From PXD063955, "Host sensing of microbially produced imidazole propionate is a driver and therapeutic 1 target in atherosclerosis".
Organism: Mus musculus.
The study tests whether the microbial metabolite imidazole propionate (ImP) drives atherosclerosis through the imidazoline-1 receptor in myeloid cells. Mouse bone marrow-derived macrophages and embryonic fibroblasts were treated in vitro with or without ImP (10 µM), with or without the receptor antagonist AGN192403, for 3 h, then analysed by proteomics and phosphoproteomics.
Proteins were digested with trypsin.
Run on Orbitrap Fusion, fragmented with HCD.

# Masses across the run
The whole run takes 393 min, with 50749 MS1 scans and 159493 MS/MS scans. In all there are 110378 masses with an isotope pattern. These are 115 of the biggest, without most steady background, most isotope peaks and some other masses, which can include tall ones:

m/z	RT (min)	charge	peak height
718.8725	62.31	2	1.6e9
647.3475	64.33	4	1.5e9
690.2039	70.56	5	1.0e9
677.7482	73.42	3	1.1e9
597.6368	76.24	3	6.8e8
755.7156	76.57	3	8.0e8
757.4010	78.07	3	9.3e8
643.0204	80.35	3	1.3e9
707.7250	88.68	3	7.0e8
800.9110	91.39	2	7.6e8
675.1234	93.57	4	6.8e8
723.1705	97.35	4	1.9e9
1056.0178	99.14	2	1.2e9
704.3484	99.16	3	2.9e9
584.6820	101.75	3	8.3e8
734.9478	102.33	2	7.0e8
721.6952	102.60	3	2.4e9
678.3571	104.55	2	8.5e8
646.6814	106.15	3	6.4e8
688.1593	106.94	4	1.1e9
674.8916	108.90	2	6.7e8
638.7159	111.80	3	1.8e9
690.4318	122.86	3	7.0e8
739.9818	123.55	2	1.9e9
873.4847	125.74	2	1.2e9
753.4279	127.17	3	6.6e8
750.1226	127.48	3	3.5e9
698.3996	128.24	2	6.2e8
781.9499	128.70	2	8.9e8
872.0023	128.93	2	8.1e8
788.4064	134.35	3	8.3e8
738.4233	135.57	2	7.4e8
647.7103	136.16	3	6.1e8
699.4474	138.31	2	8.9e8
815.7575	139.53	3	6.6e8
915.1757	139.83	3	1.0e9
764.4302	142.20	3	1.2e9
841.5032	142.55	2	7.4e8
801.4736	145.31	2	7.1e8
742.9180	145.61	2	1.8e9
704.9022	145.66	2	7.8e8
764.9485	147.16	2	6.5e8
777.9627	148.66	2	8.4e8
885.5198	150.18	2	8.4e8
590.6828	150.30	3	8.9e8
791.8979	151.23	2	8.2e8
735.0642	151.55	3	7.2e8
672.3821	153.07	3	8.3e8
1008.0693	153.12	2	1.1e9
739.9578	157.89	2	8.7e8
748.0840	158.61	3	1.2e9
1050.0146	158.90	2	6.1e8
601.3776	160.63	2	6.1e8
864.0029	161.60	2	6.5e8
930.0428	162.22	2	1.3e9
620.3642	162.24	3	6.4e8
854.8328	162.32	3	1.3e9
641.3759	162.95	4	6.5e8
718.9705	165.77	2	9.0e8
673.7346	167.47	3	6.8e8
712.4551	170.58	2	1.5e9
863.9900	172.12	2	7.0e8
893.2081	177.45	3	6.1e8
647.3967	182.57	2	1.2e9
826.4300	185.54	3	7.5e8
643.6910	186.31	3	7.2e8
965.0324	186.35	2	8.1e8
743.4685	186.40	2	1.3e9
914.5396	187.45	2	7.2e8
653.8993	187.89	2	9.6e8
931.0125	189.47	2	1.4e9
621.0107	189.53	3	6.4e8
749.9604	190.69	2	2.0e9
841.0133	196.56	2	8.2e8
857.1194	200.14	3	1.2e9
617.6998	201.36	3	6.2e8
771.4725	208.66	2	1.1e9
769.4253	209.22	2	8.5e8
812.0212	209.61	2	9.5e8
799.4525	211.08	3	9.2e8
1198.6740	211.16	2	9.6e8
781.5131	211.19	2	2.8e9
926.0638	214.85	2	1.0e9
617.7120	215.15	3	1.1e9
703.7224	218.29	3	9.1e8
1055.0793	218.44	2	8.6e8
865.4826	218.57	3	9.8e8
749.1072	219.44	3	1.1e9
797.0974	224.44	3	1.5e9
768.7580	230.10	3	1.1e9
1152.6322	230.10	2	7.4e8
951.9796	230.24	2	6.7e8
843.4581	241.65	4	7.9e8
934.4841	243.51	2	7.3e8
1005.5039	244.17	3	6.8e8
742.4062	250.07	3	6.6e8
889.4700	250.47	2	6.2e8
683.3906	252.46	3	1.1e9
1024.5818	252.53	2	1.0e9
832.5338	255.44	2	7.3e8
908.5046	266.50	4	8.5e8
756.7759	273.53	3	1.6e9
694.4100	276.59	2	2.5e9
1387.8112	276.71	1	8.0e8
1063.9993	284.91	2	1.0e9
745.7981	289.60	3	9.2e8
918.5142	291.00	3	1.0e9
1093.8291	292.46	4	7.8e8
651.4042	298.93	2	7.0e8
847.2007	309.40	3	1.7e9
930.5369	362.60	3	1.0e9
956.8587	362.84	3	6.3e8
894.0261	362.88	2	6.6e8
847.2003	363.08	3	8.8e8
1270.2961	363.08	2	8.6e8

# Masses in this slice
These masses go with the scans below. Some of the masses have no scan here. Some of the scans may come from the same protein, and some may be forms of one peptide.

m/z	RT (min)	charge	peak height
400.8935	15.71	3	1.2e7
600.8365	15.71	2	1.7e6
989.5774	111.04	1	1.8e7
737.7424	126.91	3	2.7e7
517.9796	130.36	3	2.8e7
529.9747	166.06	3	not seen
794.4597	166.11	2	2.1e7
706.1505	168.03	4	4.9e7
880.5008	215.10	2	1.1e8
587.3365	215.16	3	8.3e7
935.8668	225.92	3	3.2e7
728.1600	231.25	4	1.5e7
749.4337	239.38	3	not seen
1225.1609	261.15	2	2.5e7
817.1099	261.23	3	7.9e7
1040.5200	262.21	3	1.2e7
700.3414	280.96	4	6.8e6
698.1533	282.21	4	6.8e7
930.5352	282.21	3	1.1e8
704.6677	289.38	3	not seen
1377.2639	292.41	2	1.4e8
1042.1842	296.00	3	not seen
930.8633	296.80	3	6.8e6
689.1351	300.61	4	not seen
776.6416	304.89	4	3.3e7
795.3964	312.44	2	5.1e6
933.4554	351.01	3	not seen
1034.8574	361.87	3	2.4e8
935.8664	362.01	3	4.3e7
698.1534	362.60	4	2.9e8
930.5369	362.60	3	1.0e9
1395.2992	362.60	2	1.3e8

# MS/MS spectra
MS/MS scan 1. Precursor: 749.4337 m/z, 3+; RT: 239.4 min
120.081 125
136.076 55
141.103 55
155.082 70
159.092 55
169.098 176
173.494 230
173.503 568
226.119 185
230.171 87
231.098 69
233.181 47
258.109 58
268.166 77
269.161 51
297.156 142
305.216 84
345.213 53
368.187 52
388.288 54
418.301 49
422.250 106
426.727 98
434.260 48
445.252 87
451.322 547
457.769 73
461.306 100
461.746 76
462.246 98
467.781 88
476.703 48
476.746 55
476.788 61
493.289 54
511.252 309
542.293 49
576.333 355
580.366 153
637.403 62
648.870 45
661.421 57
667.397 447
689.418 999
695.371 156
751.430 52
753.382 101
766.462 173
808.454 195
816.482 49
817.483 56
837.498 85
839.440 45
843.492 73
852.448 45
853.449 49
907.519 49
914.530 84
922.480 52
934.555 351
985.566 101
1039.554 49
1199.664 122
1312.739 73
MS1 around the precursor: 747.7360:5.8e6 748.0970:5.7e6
Possible identities:
1) [TMTpro]-GVN[Deamidated]LPGAAVDLPAVSEK[TMTpro] (high)
Source protein: Pyruvate kinase PKM (Pkm, P52480)
Assignments:
141.103	PA-CO internal
155.082	PG internal
169.098	PA internal
226.119	PGA internal
268.166	LPG internal
297.156	PGAA internal
305.216	cleaved tag
451.322	y1
461.306	b2
467.781	y6²⁺
511.252	PGAAVD internal
576.333	b3
580.366	y2
661.421	a4
667.397	y3
689.418	b4
766.462	y4
837.498	y5
843.492	b6
914.530	b7
934.555	y6
985.566	b8
1199.664	b10
1312.739	b11

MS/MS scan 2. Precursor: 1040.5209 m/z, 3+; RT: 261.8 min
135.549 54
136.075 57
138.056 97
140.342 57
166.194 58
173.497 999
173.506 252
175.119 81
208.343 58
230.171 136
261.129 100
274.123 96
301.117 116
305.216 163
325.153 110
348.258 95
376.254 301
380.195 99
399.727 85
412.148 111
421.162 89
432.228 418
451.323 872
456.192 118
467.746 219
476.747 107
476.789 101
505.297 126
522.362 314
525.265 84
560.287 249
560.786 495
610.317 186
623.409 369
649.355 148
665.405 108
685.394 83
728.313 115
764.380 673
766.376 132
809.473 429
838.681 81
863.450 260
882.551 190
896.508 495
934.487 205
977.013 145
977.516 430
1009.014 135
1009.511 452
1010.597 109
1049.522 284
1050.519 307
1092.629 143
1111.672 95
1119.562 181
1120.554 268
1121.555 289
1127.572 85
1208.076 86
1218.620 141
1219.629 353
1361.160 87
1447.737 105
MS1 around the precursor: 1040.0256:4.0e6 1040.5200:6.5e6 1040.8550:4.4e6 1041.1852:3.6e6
Possible identities:
1) [TMTpro]-AEGSDVAN[Deamidated]AVLDGADC[Carbamidomethyl]IM[Oxidation]LSGETAK[TMTpro] (high)
Source protein: Pyruvate kinase PKM (Pkm, P52480)
Assignments:
305.216	cleaved tag
348.258	a1
376.254	b1
421.162	C[Carbamidomethyl]IM[Oxidation] internal
451.323	y1
505.297	b2
522.362	y2
623.409	y3
649.355	b4
764.380	b5
809.473	y5
863.450	b6
896.508	y6
934.487	b7
1049.522	b8
1050.519	b8 M+1
1092.629	y8-CH4SO
1120.554	b9
1121.555	b9 M+1
1219.629	b10
1447.737	b12

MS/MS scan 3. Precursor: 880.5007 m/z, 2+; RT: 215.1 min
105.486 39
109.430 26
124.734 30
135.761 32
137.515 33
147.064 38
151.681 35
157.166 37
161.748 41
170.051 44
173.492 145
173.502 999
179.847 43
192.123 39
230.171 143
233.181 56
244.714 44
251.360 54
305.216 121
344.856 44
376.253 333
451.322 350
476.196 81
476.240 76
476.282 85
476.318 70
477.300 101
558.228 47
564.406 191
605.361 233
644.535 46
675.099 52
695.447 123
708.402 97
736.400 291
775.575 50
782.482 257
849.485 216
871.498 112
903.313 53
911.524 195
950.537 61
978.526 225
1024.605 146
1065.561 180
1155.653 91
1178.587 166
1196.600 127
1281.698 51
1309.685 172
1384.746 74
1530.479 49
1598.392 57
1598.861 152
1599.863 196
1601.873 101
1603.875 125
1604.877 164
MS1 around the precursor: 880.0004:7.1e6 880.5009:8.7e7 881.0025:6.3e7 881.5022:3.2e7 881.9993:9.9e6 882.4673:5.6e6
Possible identities:
1) [TMTpro]-ATQMLESMIK[TMTpro] (high)
Source protein: Pyruvate kinase PKM (Pkm, P52480)
Assignments:
305.216	cleaved tag
376.253	b1
451.322	y1
477.300	b2
564.406	y2
605.361	b3
695.447	y3
708.402	a4
736.400	b4
782.482	y4
849.485	b5
871.498	precursor-H2O²⁺
911.524	y5
950.537	a6
978.526	b6
1024.605	y6
1065.561	b7
1155.653	y7
1178.587	b8-H2O
1196.600	b8
1281.698	a9
1309.685	b9
1384.746	y9

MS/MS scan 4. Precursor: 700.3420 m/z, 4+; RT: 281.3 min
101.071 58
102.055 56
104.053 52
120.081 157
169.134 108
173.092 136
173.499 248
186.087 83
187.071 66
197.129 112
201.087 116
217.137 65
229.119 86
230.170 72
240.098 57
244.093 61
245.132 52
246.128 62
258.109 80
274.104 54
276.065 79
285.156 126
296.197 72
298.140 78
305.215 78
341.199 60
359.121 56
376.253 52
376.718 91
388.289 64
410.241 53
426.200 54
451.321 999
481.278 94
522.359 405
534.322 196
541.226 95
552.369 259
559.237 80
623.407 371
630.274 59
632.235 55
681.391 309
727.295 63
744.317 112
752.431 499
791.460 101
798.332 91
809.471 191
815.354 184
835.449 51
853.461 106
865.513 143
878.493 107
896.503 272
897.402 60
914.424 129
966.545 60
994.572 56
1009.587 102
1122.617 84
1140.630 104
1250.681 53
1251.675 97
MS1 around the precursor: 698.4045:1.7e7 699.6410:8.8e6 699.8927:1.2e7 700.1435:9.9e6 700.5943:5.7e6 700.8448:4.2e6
Compared with scan 2, this peptide measures about 321.20 Da lighter. Shared peaks include that scan's y1, y2, y3, y5 and y6.
Possible identities:
1) AEGSDVANAVLDGADC[Carbamidomethyl]IMLSGETAK[TMTpro] (high)
Source protein: Pyruvate kinase PKM (Pkm, P52480)
Assignments:
102.055	imm(E)
104.053	imm(M)
173.092	a2
186.087	AN internal
187.071	EG internal
201.087	b2
217.137	IM-CO internal
229.119	LD internal
240.098	b3-H2O
244.093	DGA internal
245.132	IM internal
258.109	b3
274.104	EGS internal
276.065	DC[Carbamidomethyl] internal
285.156	VAN internal
305.215	cleaved tag
359.121	DGAD internal
451.321	y1
522.359	y2
541.226	b6-H2O
559.237	b6
623.407	y3
630.274	b7
727.295	b8-NH3
744.317	b8
791.460	y5-H2O
798.332	b9-NH3
809.471	y5
815.354	b9
878.493	y6-H2O
896.503	y6
897.402	b10-NH3
914.424	b10
1009.587	y7
1122.617	y8-H2O
1140.630	y8

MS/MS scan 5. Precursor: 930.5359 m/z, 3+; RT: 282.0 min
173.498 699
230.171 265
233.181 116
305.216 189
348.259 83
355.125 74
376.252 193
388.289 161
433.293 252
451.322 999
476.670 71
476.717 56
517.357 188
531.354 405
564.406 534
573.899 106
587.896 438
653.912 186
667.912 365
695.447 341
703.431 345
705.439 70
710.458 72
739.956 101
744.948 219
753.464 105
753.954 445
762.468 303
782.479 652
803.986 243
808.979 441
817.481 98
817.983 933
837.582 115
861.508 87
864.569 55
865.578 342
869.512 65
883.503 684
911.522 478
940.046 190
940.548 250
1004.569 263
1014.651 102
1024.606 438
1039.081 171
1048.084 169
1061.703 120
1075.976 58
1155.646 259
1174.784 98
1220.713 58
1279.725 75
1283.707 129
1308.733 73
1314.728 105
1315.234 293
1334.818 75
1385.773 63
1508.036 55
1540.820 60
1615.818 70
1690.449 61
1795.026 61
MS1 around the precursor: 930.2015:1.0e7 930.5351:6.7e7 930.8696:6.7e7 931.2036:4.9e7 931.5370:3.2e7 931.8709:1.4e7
Against scan 3, the neutral mass is about 1029.60 Da heavier. Shared peaks include that scan's b1, y1, y2, y3, y4, y5, y6 and y7.
Possible identities:
1) [TMTpro]-AGK[TMTpro]PVIC[Carbamidomethyl]ATQMLESMIK[TMTpro] (high)
Source protein: Pyruvate kinase PKM (Pkm, P52480)
Assignments:
305.216	cleaved tag
348.259	a1
376.252	b1
433.293	b3²⁺
451.322	y1
531.354	b5²⁺
564.406	y2
587.896	b6²⁺
667.912	b7²⁺
695.447	y3
703.431	b8²⁺
744.948	b9-H2O²⁺
753.954	b9²⁺
782.479	y4
808.979	b10-H2O²⁺
817.983	b10²⁺
837.582	a3
865.578	b3
883.503	b11²⁺
911.522	y5
940.046	b12²⁺
940.548	b12²⁺ M+1
1004.569	b13²⁺
1024.606	y6
1039.081	b14-H2O²⁺
1048.084	b14²⁺
1061.703	b5
1155.646	y7
1174.784	b6
1283.707	y8
1334.818	b7
1615.818	y11

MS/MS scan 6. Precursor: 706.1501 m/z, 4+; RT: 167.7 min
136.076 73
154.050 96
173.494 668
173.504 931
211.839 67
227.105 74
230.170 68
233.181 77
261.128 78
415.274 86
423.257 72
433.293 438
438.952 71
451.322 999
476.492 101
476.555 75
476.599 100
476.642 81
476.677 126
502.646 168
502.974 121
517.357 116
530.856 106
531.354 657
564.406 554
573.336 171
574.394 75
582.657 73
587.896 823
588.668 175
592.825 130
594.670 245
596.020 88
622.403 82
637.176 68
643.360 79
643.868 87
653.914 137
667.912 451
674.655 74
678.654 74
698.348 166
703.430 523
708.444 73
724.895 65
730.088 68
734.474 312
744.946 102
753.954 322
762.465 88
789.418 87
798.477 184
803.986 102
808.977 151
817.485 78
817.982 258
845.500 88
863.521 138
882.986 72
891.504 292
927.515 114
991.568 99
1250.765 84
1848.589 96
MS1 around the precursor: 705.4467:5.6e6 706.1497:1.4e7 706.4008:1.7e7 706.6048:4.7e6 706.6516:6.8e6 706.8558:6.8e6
Against scan 5, this peptide measures about 31.99 Da heavier. Recurring here: scan 5's b5²⁺, b6²⁺, b7²⁺, b8²⁺, b9²⁺, b10²⁺, y1 and y2.
Possible identities:
1) [TMTpro]-AGK[TMTpro]PVIC[Carbamidomethyl]ATQM[Oxidation]LESM[Oxidation]IK[TMTpro] (high)
Source protein: Pyruvate kinase PKM (Pkm, P52480)
Assignments:
261.128	M[Oxidation]L internal
433.293	b3²⁺
451.322	y1
531.354	b5²⁺
564.406	y2
587.896	b6²⁺
667.912	b7²⁺
703.430	b8²⁺
734.474	y4-CH4SO
744.946	b9-H2O²⁺
753.954	b9²⁺
798.477	y4
808.977	b10-H2O²⁺
817.982	b10²⁺
863.521	y5-CH4SO
882.986	b11-NH3²⁺
891.504	b11²⁺
927.515	y5

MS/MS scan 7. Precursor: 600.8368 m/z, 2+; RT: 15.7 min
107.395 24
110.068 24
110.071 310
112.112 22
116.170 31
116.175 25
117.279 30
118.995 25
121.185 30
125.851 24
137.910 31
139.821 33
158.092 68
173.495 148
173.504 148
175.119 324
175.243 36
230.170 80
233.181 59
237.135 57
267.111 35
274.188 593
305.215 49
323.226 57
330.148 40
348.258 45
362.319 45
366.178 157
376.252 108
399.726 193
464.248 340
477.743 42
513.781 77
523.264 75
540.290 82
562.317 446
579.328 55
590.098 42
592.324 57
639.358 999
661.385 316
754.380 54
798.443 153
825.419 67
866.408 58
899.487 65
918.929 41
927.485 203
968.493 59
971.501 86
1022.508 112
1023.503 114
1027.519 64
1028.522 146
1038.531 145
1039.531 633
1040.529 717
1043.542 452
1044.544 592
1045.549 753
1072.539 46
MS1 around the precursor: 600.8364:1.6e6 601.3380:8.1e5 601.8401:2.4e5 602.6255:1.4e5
Possible identities:
1) [TMTpro]-AADVHEVR (high)
Source protein: Pyruvate kinase PKM (Pkm, P52480)
Assignments:
110.071	imm(H)
158.092	y1-NH3
175.119	y1
237.135	VH internal
267.111	HE internal
274.188	y2
305.215	cleaved tag
348.258	a1
366.178	VHE internal
376.252	b1
399.726	b5²⁺
464.248	b6²⁺
513.781	b7²⁺
523.264	y4-NH3
540.290	y4
562.317	b3
592.324	precursor-NH3²⁺
639.358	y5
661.385	b4
754.380	y6
798.443	b5
825.419	y7
899.487	a6
927.485	b6

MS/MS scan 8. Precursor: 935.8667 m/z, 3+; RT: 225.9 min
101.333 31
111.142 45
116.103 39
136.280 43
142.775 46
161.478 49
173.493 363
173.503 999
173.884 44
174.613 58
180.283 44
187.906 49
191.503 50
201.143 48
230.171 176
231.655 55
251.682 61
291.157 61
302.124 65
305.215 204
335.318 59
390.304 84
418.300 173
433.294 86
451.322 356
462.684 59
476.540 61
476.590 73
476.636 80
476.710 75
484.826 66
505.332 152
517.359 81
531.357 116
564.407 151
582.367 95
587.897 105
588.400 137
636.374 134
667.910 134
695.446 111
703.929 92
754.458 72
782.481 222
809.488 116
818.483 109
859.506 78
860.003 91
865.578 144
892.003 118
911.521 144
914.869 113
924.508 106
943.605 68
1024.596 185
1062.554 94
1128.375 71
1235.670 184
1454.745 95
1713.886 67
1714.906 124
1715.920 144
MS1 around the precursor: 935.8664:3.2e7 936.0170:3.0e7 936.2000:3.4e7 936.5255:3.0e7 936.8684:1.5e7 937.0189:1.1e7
Against scan 6, the neutral mass is about 15.99 Da lighter. Shared peaks include scan 6's b3²⁺, b5²⁺, b6²⁺, b7²⁺, y1 and y2. Moved by the same mass: scan 6's y4 to 782.481, y5 to 911.521.
Possible identities:
1) [TMTpro]-AGK[TMTpro]PVIC[Carbamidomethyl]ATQM[Oxidation]LESMIK[TMTpro] (high)
Source protein: Pyruvate kinase PKM (Pkm, P52480)
Assignments:
305.215	cleaved tag
433.294	b3²⁺
451.322	y1
531.357	b5²⁺
564.407	y2
587.897	b6²⁺
588.400	b6²⁺ M+1
667.910	b7²⁺
695.446	y3
782.481	y4
865.578	b3
911.521	y5
1024.596	y6
1454.745	y10-NH3
Likely co-fragmented peptide: [TMTpro]-ISMPDVDLNMK[TMTpro] [z=2] - b2 505.332, y2 582.367, b3 636.374, y4 809.488, b7 1062.554, y8 1235.670

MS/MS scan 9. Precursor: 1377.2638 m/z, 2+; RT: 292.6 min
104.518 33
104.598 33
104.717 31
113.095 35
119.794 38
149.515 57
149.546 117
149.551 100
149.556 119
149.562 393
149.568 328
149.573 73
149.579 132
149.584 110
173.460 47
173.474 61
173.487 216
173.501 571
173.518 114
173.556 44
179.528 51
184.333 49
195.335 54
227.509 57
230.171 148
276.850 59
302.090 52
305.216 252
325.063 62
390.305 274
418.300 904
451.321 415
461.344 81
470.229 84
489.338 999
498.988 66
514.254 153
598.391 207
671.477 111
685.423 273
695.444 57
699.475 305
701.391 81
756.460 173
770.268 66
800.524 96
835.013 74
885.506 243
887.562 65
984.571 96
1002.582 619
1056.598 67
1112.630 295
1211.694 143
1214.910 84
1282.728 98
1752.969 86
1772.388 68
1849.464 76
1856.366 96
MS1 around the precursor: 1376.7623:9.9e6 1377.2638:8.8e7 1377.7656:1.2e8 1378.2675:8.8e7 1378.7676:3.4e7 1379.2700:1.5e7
Possible identities:
1) [TMTpro]-LAPITSDPTEAAAVGAVEASFK[TMTpro] (high)
Source protein: Pyruvate kinase PKM (Pkm, P52480)
Assignments:
305.216	cleaved tag
390.305	a1
418.300	b1
451.321	y1
461.344	a2
470.229	PTEAA internal
489.338	b2
514.254	PITSD internal
598.391	y2
671.477	a4
685.423	y3
699.475	b4
756.460	y4
800.524	b5
885.506	y5
887.562	b6
984.571	y6
1002.582	b7
1112.630	y8
1211.694	y9
1282.728	y10

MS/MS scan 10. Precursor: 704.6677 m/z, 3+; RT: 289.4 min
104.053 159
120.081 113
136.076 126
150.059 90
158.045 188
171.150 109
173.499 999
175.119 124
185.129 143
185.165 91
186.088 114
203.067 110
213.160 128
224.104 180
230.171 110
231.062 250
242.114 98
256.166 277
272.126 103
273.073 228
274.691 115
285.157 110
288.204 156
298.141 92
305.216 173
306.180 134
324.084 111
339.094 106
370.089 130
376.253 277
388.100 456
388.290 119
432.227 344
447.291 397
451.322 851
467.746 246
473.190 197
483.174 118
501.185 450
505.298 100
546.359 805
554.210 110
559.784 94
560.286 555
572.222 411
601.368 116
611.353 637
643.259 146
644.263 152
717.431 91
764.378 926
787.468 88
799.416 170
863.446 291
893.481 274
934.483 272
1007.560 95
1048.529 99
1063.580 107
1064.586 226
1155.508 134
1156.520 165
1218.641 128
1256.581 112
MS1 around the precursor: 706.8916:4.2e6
Relative to scan 2, the neutral mass is about 1007.56 Da lighter. The peaks in common include scan 2's b1, b2, b5, b6 and b7.
Possible identities:
1) [TMTpro]-AEGSDVANAVLDGADC[Carbamidomethyl]IM (fairly high)
Source protein: Pyruvate kinase PKM (Pkm, P52480)
Assignments:
104.053	imm(M)
150.059	y1
305.216	cleaved tag
376.253	b1
505.298	b2
764.378	b5
863.446	b6
934.483	b7
1048.529	b8
1218.641	b10

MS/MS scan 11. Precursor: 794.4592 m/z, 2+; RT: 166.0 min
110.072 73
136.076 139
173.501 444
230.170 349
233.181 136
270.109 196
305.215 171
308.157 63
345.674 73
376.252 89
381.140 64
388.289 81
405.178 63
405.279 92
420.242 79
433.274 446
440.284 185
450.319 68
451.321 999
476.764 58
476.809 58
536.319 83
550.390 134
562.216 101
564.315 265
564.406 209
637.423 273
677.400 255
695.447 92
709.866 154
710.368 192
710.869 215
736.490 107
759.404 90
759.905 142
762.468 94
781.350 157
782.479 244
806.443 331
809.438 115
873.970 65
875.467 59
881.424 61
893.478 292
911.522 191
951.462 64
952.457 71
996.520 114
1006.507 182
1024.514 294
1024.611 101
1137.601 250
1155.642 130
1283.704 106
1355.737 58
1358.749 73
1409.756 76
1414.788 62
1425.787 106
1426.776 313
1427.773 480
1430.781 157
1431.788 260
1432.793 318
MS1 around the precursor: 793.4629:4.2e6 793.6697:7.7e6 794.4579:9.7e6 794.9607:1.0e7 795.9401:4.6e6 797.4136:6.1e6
Compared with scan 3, the neutral mass is about 172.08 Da lighter. The peaks in common include scan 3's y1, y2, y3, y4, y5, y6 and y7. Shifted by that mass: that scan's b3 to 433.274 (b1 here), b4 to 564.315 (b2 here), b5 to 677.400 (b3 here), b6 to 806.443 (b4 here), b7 to 893.478 (b5 here).
Possible identities:
1) [TMTpro]-QMLESMIK[TMTpro] (high)
Source protein: Pyruvate kinase PKM (Pkm, P52480)
Assignments:
305.215	cleaved tag
405.279	a1
433.274	b1
451.321	y1
536.319	a2
564.315	b2
564.406	y2
677.400	b3
695.447	y3
782.479	y4
806.443	b4
875.467	b5-H2O
893.478	b5
911.522	y5
996.520	a6
1006.507	b6-H2O
1024.514	b6
1024.611	y6
1137.601	b7
1155.642	y7

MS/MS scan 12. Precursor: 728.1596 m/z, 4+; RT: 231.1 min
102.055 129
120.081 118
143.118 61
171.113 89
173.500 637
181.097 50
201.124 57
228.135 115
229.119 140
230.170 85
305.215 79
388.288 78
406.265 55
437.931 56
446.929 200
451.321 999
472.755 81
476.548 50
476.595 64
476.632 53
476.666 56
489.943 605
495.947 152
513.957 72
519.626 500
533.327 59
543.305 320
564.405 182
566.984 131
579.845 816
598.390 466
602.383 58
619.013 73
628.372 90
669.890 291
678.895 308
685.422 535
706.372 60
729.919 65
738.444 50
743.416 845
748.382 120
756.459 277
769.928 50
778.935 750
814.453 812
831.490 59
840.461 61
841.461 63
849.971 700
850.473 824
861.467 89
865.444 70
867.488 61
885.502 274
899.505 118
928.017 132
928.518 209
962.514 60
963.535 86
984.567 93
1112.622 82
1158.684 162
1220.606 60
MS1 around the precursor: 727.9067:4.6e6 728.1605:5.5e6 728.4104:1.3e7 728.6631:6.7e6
Against scan 9, this peptide measures about 156.10 Da heavier. Shared peaks include scan 9's y1, y2, y3, y4, y5, y6 and y8. Moved by the same mass: that scan's b7 to 1158.684 (b8 here).
Possible identities:
1) [TMTpro]-RLAPITSDPTEAAAVGAVEASFK[TMTpro] (high)
Source protein: Pyruvate kinase PKM (Pkm, P52480)
Assignments:
102.055	imm(E)
120.081	imm(F)
143.118	AV-CO internal
171.113	AV internal
201.124	VE-CO internal
228.135	AVG internal
229.119	VE internal
305.215	cleaved tag
451.321	y1
579.845	b8²⁺
598.390	y2
628.372	b9²⁺
669.890	b10-H2O²⁺
678.895	b10²⁺
685.422	y3
738.444	y4-H2O
743.416	b11²⁺
756.459	y4
769.928	b12-H2O²⁺
778.935	b12²⁺
814.453	b13²⁺
841.461	b14-NH3²⁺
849.971	b14²⁺
850.473	b14²⁺ M+1
867.488	y5-H2O
885.502	y5
899.505	b15²⁺
928.017	b16²⁺
928.518	b16²⁺ M+1
963.535	b17²⁺
984.567	y6
1112.622	y8
1158.684	b8

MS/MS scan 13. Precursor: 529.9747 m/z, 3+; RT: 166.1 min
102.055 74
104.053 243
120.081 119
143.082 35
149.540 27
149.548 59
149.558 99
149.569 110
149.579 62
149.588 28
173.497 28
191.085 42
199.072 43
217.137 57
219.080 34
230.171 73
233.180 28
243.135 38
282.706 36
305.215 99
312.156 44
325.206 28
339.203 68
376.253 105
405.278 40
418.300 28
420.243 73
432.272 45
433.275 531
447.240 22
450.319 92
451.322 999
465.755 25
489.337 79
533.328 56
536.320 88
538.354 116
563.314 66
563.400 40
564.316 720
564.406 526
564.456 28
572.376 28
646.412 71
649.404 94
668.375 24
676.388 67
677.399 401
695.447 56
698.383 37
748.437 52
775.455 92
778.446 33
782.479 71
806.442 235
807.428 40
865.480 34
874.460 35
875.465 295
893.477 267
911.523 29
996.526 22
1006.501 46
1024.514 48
The same neutral mass as scan 11, in a different charge state and at about the same time. Recurring here: that scan's b4, b5, b6, y1, y2, y3, y4 and y5.
Possible identities:
1) [TMTpro]-QMLESMIK[TMTpro] (high)
Source protein: Pyruvate kinase PKM (Pkm, P52480)
Assignments:
102.055	imm(E)
104.053	imm(M)
191.085	SM-CO internal
219.080	SM internal
243.135	LE internal
282.706	y2²⁺
305.215	cleaved tag
405.278	a1
433.275	b1
451.322	y1
536.320	a2
564.316	b2
564.406	y2
649.404	a3
677.399	b3
695.447	y3
778.446	a4
782.479	y4
806.442	b4
865.480	a5
875.465	b5-H2O
893.477	b5
911.523	y5
996.526	a6
1006.501	b6-H2O
1024.514	b6

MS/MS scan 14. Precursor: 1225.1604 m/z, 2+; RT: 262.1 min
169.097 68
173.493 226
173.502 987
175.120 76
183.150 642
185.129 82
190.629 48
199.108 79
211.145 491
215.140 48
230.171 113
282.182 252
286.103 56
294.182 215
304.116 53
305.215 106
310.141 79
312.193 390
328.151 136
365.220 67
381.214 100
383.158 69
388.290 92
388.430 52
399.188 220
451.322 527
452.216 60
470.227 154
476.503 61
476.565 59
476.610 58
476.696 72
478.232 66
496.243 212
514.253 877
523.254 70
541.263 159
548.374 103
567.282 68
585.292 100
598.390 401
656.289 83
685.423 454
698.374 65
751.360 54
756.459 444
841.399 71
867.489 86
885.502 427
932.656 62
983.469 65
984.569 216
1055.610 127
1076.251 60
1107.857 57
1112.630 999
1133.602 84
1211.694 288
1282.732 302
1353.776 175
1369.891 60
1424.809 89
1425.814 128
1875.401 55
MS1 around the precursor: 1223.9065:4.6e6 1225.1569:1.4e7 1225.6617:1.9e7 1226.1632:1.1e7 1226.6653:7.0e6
Compared with scan 9, this peptide measures about 304.21 Da lighter. Shared peaks include scan 9's y2, y3, y4, y5, y6, y8, y9 and y10. Moved by the same mass: that scan's b2 to 185.129, b7 to 698.374.
Possible identities:
1) LAPITSDPTEAAAVGAVEASFK[TMTpro] (high)
Source protein: Pyruvate kinase PKM (Pkm, P52480)
Assignments:
169.097	AP internal
183.150	PI-CO internal
185.129	b2
199.108	PT internal
211.145	PI internal
215.140	IT internal
282.182	b3
286.103	TSD-H2O internal
294.182	PIT-H2O internal
304.116	TSD internal
305.215	cleaved tag
310.141	PTE-H2O internal
312.193	PIT internal
328.151	PTE internal
399.188	PTEA internal
451.322	y1
470.227	PTEAA internal
514.253	PITSD internal
541.263	PTEAAA internal
598.390	y2
685.423	y3
698.374	b7
756.459	y4
867.489	y5-H2O
885.502	y5
984.569	y6
1055.610	y7
1112.630	y8
1211.694	y9
1282.732	y10
1353.776	y11
1424.809	y12
1425.814	y12 M+1

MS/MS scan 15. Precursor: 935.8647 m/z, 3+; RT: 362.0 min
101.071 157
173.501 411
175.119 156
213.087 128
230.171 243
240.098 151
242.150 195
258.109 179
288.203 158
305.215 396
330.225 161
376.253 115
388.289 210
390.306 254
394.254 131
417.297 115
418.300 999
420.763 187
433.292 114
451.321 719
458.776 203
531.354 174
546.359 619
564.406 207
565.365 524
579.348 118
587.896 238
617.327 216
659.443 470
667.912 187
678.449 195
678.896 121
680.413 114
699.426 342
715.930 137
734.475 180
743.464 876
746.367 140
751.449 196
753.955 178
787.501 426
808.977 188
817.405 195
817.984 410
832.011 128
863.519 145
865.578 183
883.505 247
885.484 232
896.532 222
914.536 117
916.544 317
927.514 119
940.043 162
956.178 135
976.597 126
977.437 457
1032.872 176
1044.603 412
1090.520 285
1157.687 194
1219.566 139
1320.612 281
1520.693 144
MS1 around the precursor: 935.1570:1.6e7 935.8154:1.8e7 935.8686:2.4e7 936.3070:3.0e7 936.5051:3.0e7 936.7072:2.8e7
Same precursor as scan 8, but 136 min later. A modification may sit on another residue here, which would move the fragments between the two sites. Recurring here: scan 8's b3, b3²⁺, b5²⁺, b6²⁺, b7²⁺, y1 and y2.
Possible identities:
1) [TMTpro]-AGK[TMTpro]PVIC[Carbamidomethyl]ATQMLESM[Oxidation]IK[TMTpro] (high)
Source protein: Pyruvate kinase PKM (Pkm, P52480)
Assignments:
101.071	imm(Q)
305.215	cleaved tag
376.253	b1
433.292	b3²⁺
451.321	y1
531.354	b5²⁺
564.406	y2
587.896	b6²⁺
667.912	b7²⁺
734.475	y4-CH4SO
753.955	b9²⁺
808.977	b10-H2O²⁺
817.984	b10²⁺
863.519	y5-CH4SO
865.578	b3
883.505	b11²⁺
914.536	precursor-CH4SO³⁺
927.514	y5
940.043	b12²⁺
976.597	y6-CH4SO

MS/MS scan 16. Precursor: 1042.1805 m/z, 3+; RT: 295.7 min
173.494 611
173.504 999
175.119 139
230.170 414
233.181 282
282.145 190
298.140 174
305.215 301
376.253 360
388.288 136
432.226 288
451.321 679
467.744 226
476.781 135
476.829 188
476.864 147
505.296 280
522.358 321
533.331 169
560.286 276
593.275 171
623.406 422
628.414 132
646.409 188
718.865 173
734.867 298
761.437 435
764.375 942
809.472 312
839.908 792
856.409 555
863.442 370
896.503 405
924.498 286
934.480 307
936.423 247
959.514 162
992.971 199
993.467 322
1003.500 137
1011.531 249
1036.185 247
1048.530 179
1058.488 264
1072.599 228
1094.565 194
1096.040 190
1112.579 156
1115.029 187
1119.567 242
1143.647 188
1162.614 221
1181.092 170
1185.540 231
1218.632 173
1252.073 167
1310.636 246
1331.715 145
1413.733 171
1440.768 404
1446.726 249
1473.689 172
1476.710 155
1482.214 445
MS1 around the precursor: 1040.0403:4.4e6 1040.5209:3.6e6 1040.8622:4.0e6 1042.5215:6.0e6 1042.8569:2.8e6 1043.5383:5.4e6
Against scan 4, the neutral mass is about 326.18 Da heavier. Recurring here: scan 4's y1, y2, y3, y5 and y6.
Possible identities:
1) [TMTpro]-AEGSDVANAVLDGADC[Carbamidomethyl]IMLSGETAK[TMTpro] + a sodium ion in place of a proton (+21.982 Da) (site open) (fairly high)
Source protein: Pyruvate kinase PKM (Pkm, P52480)
Assignments:
305.215	cleaved tag
376.253	b1
451.321	y1
505.296	b2
522.358	y2
623.406	y3
764.375	b5
809.472	y5
839.908	y13²⁺
863.442	b6
896.503	y6
934.480	b7
1003.500	y16²⁺
1036.185	precursor-H2O³⁺
1048.530	b8
1096.040	y18²⁺
1119.567	b9
1181.092	y20²⁺
1218.632	b10
1310.636	y23²⁺
1331.715	b11
1413.733	y10

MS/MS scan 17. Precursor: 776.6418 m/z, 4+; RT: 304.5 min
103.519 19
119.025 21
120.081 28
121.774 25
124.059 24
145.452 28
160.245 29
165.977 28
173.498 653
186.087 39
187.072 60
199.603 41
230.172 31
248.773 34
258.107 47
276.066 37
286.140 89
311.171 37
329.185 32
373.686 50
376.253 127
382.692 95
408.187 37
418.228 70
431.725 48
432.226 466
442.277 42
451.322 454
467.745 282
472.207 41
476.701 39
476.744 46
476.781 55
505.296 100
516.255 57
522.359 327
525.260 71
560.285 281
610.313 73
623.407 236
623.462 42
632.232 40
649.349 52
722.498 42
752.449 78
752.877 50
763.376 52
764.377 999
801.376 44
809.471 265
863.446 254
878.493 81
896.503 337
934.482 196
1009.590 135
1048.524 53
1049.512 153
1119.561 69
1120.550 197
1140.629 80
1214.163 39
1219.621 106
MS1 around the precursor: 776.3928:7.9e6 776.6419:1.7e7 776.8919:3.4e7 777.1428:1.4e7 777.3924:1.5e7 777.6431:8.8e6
Against scan 2, the neutral mass is about 16.00 Da lighter. The peaks in common include that scan's b8, b9, b10, y1, y2, y3, y5 and y6.
Possible identities:
1) [TMTpro]-AEGSDVAN[Deamidated]AVLDGADC[Carbamidomethyl]IMLSGETAK[TMTpro] (high)
Source protein: Pyruvate kinase PKM (Pkm, P52480)
Assignments:
187.072	EG internal
258.107	AN[Deamidated]A internal
276.066	DC[Carbamidomethyl] internal
286.140	DVA internal
376.253	b1
451.322	y1
505.296	b2
522.359	y2
623.407	y3
649.349	b4
752.449	y4
764.377	b5
809.471	y5
863.446	b6
878.493	y6-H2O
896.503	y6
934.482	b7
1009.590	y7
1049.512	b8
1120.550	b9
1140.629	y8
1219.621	b10

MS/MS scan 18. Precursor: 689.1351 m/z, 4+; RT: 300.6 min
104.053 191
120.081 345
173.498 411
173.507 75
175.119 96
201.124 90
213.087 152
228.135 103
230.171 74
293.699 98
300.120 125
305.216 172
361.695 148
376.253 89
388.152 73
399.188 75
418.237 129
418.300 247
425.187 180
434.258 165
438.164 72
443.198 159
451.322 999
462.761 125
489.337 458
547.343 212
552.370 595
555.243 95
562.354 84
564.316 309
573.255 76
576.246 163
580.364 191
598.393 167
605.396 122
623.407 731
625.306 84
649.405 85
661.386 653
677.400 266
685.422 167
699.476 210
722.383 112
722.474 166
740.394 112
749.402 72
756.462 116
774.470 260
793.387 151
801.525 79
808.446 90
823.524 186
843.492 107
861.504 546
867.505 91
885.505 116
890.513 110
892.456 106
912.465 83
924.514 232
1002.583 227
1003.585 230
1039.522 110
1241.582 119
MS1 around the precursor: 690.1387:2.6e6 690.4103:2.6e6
Same neutral mass as scan 9, at another charge, but 8 min later. Recurring here: scan 9's b2, b4, b7, y1, y2, y3, y4 and y5.
Possible identities:
1) [TMTpro]-LAPITSDPTEAAAVGAVEASFK[TMTpro] (fairly high)
Source protein: Pyruvate kinase PKM (Pkm, P52480)
Assignments:
120.081	imm(F)
228.135	AVG internal
300.120	SDP internal
305.216	cleaved tag
399.188	PTEA internal
418.300	b1
451.322	y1
489.337	b2
598.393	y2
685.422	y3
699.476	b4
756.462	y4
885.505	y5
1002.583	b7
1003.585	b7 M+1

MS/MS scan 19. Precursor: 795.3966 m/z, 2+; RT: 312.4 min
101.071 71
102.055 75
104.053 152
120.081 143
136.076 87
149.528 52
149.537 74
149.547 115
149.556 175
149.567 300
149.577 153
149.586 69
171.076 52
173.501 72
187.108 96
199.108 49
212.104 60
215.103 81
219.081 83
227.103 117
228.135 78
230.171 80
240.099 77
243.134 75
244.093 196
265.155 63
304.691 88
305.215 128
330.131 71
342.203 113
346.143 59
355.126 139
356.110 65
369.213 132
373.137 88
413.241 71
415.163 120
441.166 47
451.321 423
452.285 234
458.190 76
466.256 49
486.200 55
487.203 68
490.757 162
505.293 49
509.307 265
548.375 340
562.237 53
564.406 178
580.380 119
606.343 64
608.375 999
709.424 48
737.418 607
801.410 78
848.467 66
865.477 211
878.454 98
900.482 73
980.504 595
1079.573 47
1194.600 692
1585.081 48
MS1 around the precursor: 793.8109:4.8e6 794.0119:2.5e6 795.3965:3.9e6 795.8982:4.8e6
Possible identities:
1) [TMTpro]-FGVEQDVDMVF (high)
Source protein: Pyruvate kinase PKM (Pkm, P52480)
Assignments:
101.071	imm(Q)
102.055	imm(E)
104.053	imm(M)
120.081	imm(F)
187.108	DV-CO internal
215.103	DV internal
244.093	QD internal
265.155	y2
305.215	cleaved tag
330.131	DVD internal
346.143	VDM internal
355.126	EQD-H2O internal
373.137	EQD internal
452.285	b1
458.190	QDVD internal
509.307	b2
580.380	a3
608.375	b3
709.424	a4
737.418	b4
865.477	b5
980.504	b6
1079.573	b7
1194.600	b8

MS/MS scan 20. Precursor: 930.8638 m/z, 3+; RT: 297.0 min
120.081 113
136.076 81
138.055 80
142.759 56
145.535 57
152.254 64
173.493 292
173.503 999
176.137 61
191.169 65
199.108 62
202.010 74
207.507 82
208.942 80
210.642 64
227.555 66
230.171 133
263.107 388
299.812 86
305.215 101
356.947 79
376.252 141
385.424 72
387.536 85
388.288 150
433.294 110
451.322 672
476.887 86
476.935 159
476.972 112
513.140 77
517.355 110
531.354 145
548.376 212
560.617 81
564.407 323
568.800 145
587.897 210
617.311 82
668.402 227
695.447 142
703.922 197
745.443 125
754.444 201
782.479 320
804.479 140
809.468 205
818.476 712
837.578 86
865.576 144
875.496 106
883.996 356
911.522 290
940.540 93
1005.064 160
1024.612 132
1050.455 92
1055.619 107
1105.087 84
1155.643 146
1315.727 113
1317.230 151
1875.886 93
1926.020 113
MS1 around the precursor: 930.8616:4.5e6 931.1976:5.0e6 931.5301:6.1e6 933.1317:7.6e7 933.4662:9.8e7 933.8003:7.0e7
Possible identities: unassigned

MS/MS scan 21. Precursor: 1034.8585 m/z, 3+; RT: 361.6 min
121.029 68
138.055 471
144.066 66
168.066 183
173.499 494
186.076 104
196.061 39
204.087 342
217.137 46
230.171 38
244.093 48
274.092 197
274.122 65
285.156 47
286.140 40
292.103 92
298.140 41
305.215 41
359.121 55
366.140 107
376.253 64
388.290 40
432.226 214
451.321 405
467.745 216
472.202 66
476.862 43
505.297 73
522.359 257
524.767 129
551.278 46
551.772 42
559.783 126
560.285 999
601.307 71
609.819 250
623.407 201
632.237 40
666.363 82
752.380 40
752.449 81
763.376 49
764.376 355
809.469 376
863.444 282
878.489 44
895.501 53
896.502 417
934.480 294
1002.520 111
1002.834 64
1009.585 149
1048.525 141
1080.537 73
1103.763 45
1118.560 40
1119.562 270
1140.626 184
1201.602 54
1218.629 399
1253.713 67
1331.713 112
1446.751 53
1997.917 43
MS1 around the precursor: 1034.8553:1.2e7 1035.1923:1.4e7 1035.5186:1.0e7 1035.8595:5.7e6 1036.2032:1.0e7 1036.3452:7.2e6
Relative to scan 4, the neutral mass is about 304.21 Da heavier. The peaks in common include scan 4's y1, y2, y3, y5, y6, y7 and y8. Moved by the same mass: that scan's b2 to 505.297, b6 to 863.444, b7 to 934.480, b8 to 1048.525, b9 to 1119.562.
Possible identities:
1) [TMTpro]-AEGSDVANAVLDGADC[Carbamidomethyl]IMLSGETAK[TMTpro] (high)
Source protein: Pyruvate kinase PKM (Pkm, P52480)
Assignments:
244.093	DGA internal
274.122	C[Carbamidomethyl]I internal
285.156	VAN internal
286.140	DVA internal
305.215	cleaved tag
359.121	DGAD internal
376.253	b1
451.321	y1
505.297	b2
522.359	y2
623.407	y3
752.449	y4
764.376	b5
809.469	y5
863.444	b6
878.489	y6-H2O
896.502	y6
934.480	b7
1009.585	y7
1048.525	b8
1119.562	b9
1140.626	y8
1201.602	b10-NH3
1218.629	b10
1253.713	y9
1331.713	b11
1446.751	b12

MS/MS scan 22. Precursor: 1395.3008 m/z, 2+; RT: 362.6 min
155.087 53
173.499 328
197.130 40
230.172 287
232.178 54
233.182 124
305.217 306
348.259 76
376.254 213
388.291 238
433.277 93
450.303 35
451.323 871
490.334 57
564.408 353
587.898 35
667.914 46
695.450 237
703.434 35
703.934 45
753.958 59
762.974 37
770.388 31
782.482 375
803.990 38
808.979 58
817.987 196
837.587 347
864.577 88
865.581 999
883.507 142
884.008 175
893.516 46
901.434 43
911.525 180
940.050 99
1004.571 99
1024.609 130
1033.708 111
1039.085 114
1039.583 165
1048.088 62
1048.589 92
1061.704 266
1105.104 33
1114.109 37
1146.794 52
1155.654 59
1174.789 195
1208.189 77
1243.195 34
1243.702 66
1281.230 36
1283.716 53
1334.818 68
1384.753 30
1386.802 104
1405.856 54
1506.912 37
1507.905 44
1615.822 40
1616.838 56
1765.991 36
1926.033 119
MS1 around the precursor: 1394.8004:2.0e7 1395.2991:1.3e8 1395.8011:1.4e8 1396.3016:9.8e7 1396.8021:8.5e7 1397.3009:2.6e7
The same neutral mass as scan 5, in a different charge state, but 81 min later. Shared peaks include that scan's y2, y3, y4, y5, y6, y7, y8 and y11.
Possible identities:
1) [TMTpro]-AGK[TMTpro]PVIC[Carbamidomethyl]ATQMLESMIK[TMTpro] (high)
Source protein: Pyruvate kinase PKM (Pkm, P52480)
Assignments:
197.130	PV internal
305.217	cleaved tag
348.259	a1
376.254	b1
433.277	b2
451.323	y1
490.334	GK[TMTpro] internal
564.408	y2
695.450	y3
703.434	b8²⁺
703.934	b8²⁺ M+1
753.958	b9²⁺
782.482	y4
808.979	b10-H2O²⁺
817.987	b10²⁺
837.587	a3
865.581	b3
883.507	b11²⁺
884.008	b11²⁺ M+1
893.516	y5-H2O
911.525	y5
940.050	b12²⁺
1004.571	b13²⁺
1024.609	y6
1033.708	a5
1039.085	b14-H2O²⁺
1039.583	b14-NH3²⁺
1048.088	b14²⁺
1048.589	b14²⁺ M+1
1061.704	b5
1105.104	b15-NH3²⁺
1146.794	a6
1155.654	y7
1174.789	b6
1283.716	y8
1334.818	b7
1384.753	y9
1386.802	precursor-NH3²⁺
1405.856	b8
1506.912	b9
1507.905	b9 M+1
1615.822	y11
1616.838	y11 M+1

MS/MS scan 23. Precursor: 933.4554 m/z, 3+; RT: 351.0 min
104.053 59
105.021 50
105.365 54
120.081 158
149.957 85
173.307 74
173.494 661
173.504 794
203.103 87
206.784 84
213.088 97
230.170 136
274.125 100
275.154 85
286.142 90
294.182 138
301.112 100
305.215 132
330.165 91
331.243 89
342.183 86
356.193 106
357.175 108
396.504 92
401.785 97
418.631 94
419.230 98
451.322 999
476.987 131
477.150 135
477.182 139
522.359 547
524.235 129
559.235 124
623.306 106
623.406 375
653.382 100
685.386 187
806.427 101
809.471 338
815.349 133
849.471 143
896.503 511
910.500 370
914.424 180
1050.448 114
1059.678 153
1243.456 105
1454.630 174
The same neutral mass as scan 4, at another charge, but 70 min later. Recurring here: that scan's b6, b9, b10, y1, y2, y3, y5 and y6.
Possible identities:
1) AEGSDVANAVLDGADC[Carbamidomethyl]IMLSGETAK[TMTpro] (fairly high)
Source protein: Pyruvate kinase PKM (Pkm, P52480)
Assignments:
104.053	imm(M)
286.142	DVA internal
305.215	cleaved tag
356.193	VANA internal
357.175	LDGA internal
451.322	y1
522.359	y2
559.235	b6
623.406	y3
809.471	y5
815.349	b9
896.503	y6
914.424	b10

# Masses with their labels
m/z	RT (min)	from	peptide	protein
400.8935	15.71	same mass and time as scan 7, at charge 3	[TMTpro]-AADVHEVR	Pkm
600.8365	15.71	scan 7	[TMTpro]-AADVHEVR	Pkm
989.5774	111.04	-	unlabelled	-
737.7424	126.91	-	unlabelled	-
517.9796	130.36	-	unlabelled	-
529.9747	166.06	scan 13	[TMTpro]-QMLESMIK[TMTpro]	Pkm
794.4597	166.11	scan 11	[TMTpro]-QMLESMIK[TMTpro]	Pkm
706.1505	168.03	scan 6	[TMTpro]-AGK[TMTpro]PVIC[Carbamidomethyl]ATQM[Oxidation]LESM[Oxidation]IK[TMTpro]	Pkm
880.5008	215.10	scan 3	[TMTpro]-ATQMLESMIK[TMTpro]	Pkm
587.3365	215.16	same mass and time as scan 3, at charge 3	[TMTpro]-ATQMLESMIK[TMTpro]	Pkm
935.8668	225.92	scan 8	[TMTpro]-AGK[TMTpro]PVIC[Carbamidomethyl]ATQM[Oxidation]LESMIK[TMTpro]	Pkm
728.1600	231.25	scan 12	[TMTpro]-RLAPITSDPTEAAAVGAVEASFK[TMTpro]	Pkm
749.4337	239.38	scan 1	[TMTpro]-GVN[Deamidated]LPGAAVDLPAVSEK[TMTpro]	Pkm
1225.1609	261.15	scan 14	LAPITSDPTEAAAVGAVEASFK[TMTpro]	Pkm
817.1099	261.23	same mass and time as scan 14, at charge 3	LAPITSDPTEAAAVGAVEASFK[TMTpro]	Pkm
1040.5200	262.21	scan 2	[TMTpro]-AEGSDVAN[Deamidated]AVLDGADC[Carbamidomethyl]IM[Oxidation]LSGETAK[TMTpro]	Pkm
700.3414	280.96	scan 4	AEGSDVANAVLDGADC[Carbamidomethyl]IMLSGETAK[TMTpro]	Pkm
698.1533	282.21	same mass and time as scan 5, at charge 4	[TMTpro]-AGK[TMTpro]PVIC[Carbamidomethyl]ATQMLESMIK[TMTpro]	Pkm
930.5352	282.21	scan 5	[TMTpro]-AGK[TMTpro]PVIC[Carbamidomethyl]ATQMLESMIK[TMTpro]	Pkm
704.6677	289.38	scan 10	[TMTpro]-AEGSDVANAVLDGADC[Carbamidomethyl]IM	Pkm
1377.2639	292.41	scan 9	[TMTpro]-LAPITSDPTEAAAVGAVEASFK[TMTpro]	Pkm
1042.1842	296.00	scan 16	[TMTpro]-AEGSDVANAVLDGADC[Carbamidomethyl]IMLSGETAK[TMTpro] with a sodium ion in place of a proton (+21.982 Da); the site is not settled	Pkm
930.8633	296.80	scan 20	unlabelled	-
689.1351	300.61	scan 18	[TMTpro]-LAPITSDPTEAAAVGAVEASFK[TMTpro]	Pkm
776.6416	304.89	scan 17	[TMTpro]-AEGSDVAN[Deamidated]AVLDGADC[Carbamidomethyl]IMLSGETAK[TMTpro]	Pkm
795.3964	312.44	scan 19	[TMTpro]-FGVEQDVDMVF	Pkm
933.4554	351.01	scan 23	AEGSDVANAVLDGADC[Carbamidomethyl]IMLSGETAK[TMTpro]	Pkm
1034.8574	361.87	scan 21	[TMTpro]-AEGSDVANAVLDGADC[Carbamidomethyl]IMLSGETAK[TMTpro]	Pkm
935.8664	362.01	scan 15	[TMTpro]-AGK[TMTpro]PVIC[Carbamidomethyl]ATQMLESM[Oxidation]IK[TMTpro]	Pkm
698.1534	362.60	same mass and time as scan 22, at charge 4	[TMTpro]-AGK[TMTpro]PVIC[Carbamidomethyl]ATQMLESMIK[TMTpro]	Pkm
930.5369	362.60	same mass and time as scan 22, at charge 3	[TMTpro]-AGK[TMTpro]PVIC[Carbamidomethyl]ATQMLESMIK[TMTpro]	Pkm
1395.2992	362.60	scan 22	[TMTpro]-AGK[TMTpro]PVIC[Carbamidomethyl]ATQMLESMIK[TMTpro]	Pkm

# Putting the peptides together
- Scans 1, 2, 3, 4, 5, 6, 7, 8, 9, 10, 11, 12, 13, 14, 15, 16, 17, 18, 19, 21, 22 and 23: 10 peptides of Pyruvate kinase PKM (Pkm, P52480). These scans cover residues 208-224, 231-241, 248-255, 320-336, 343-367 and 400-422 of its 531 residues.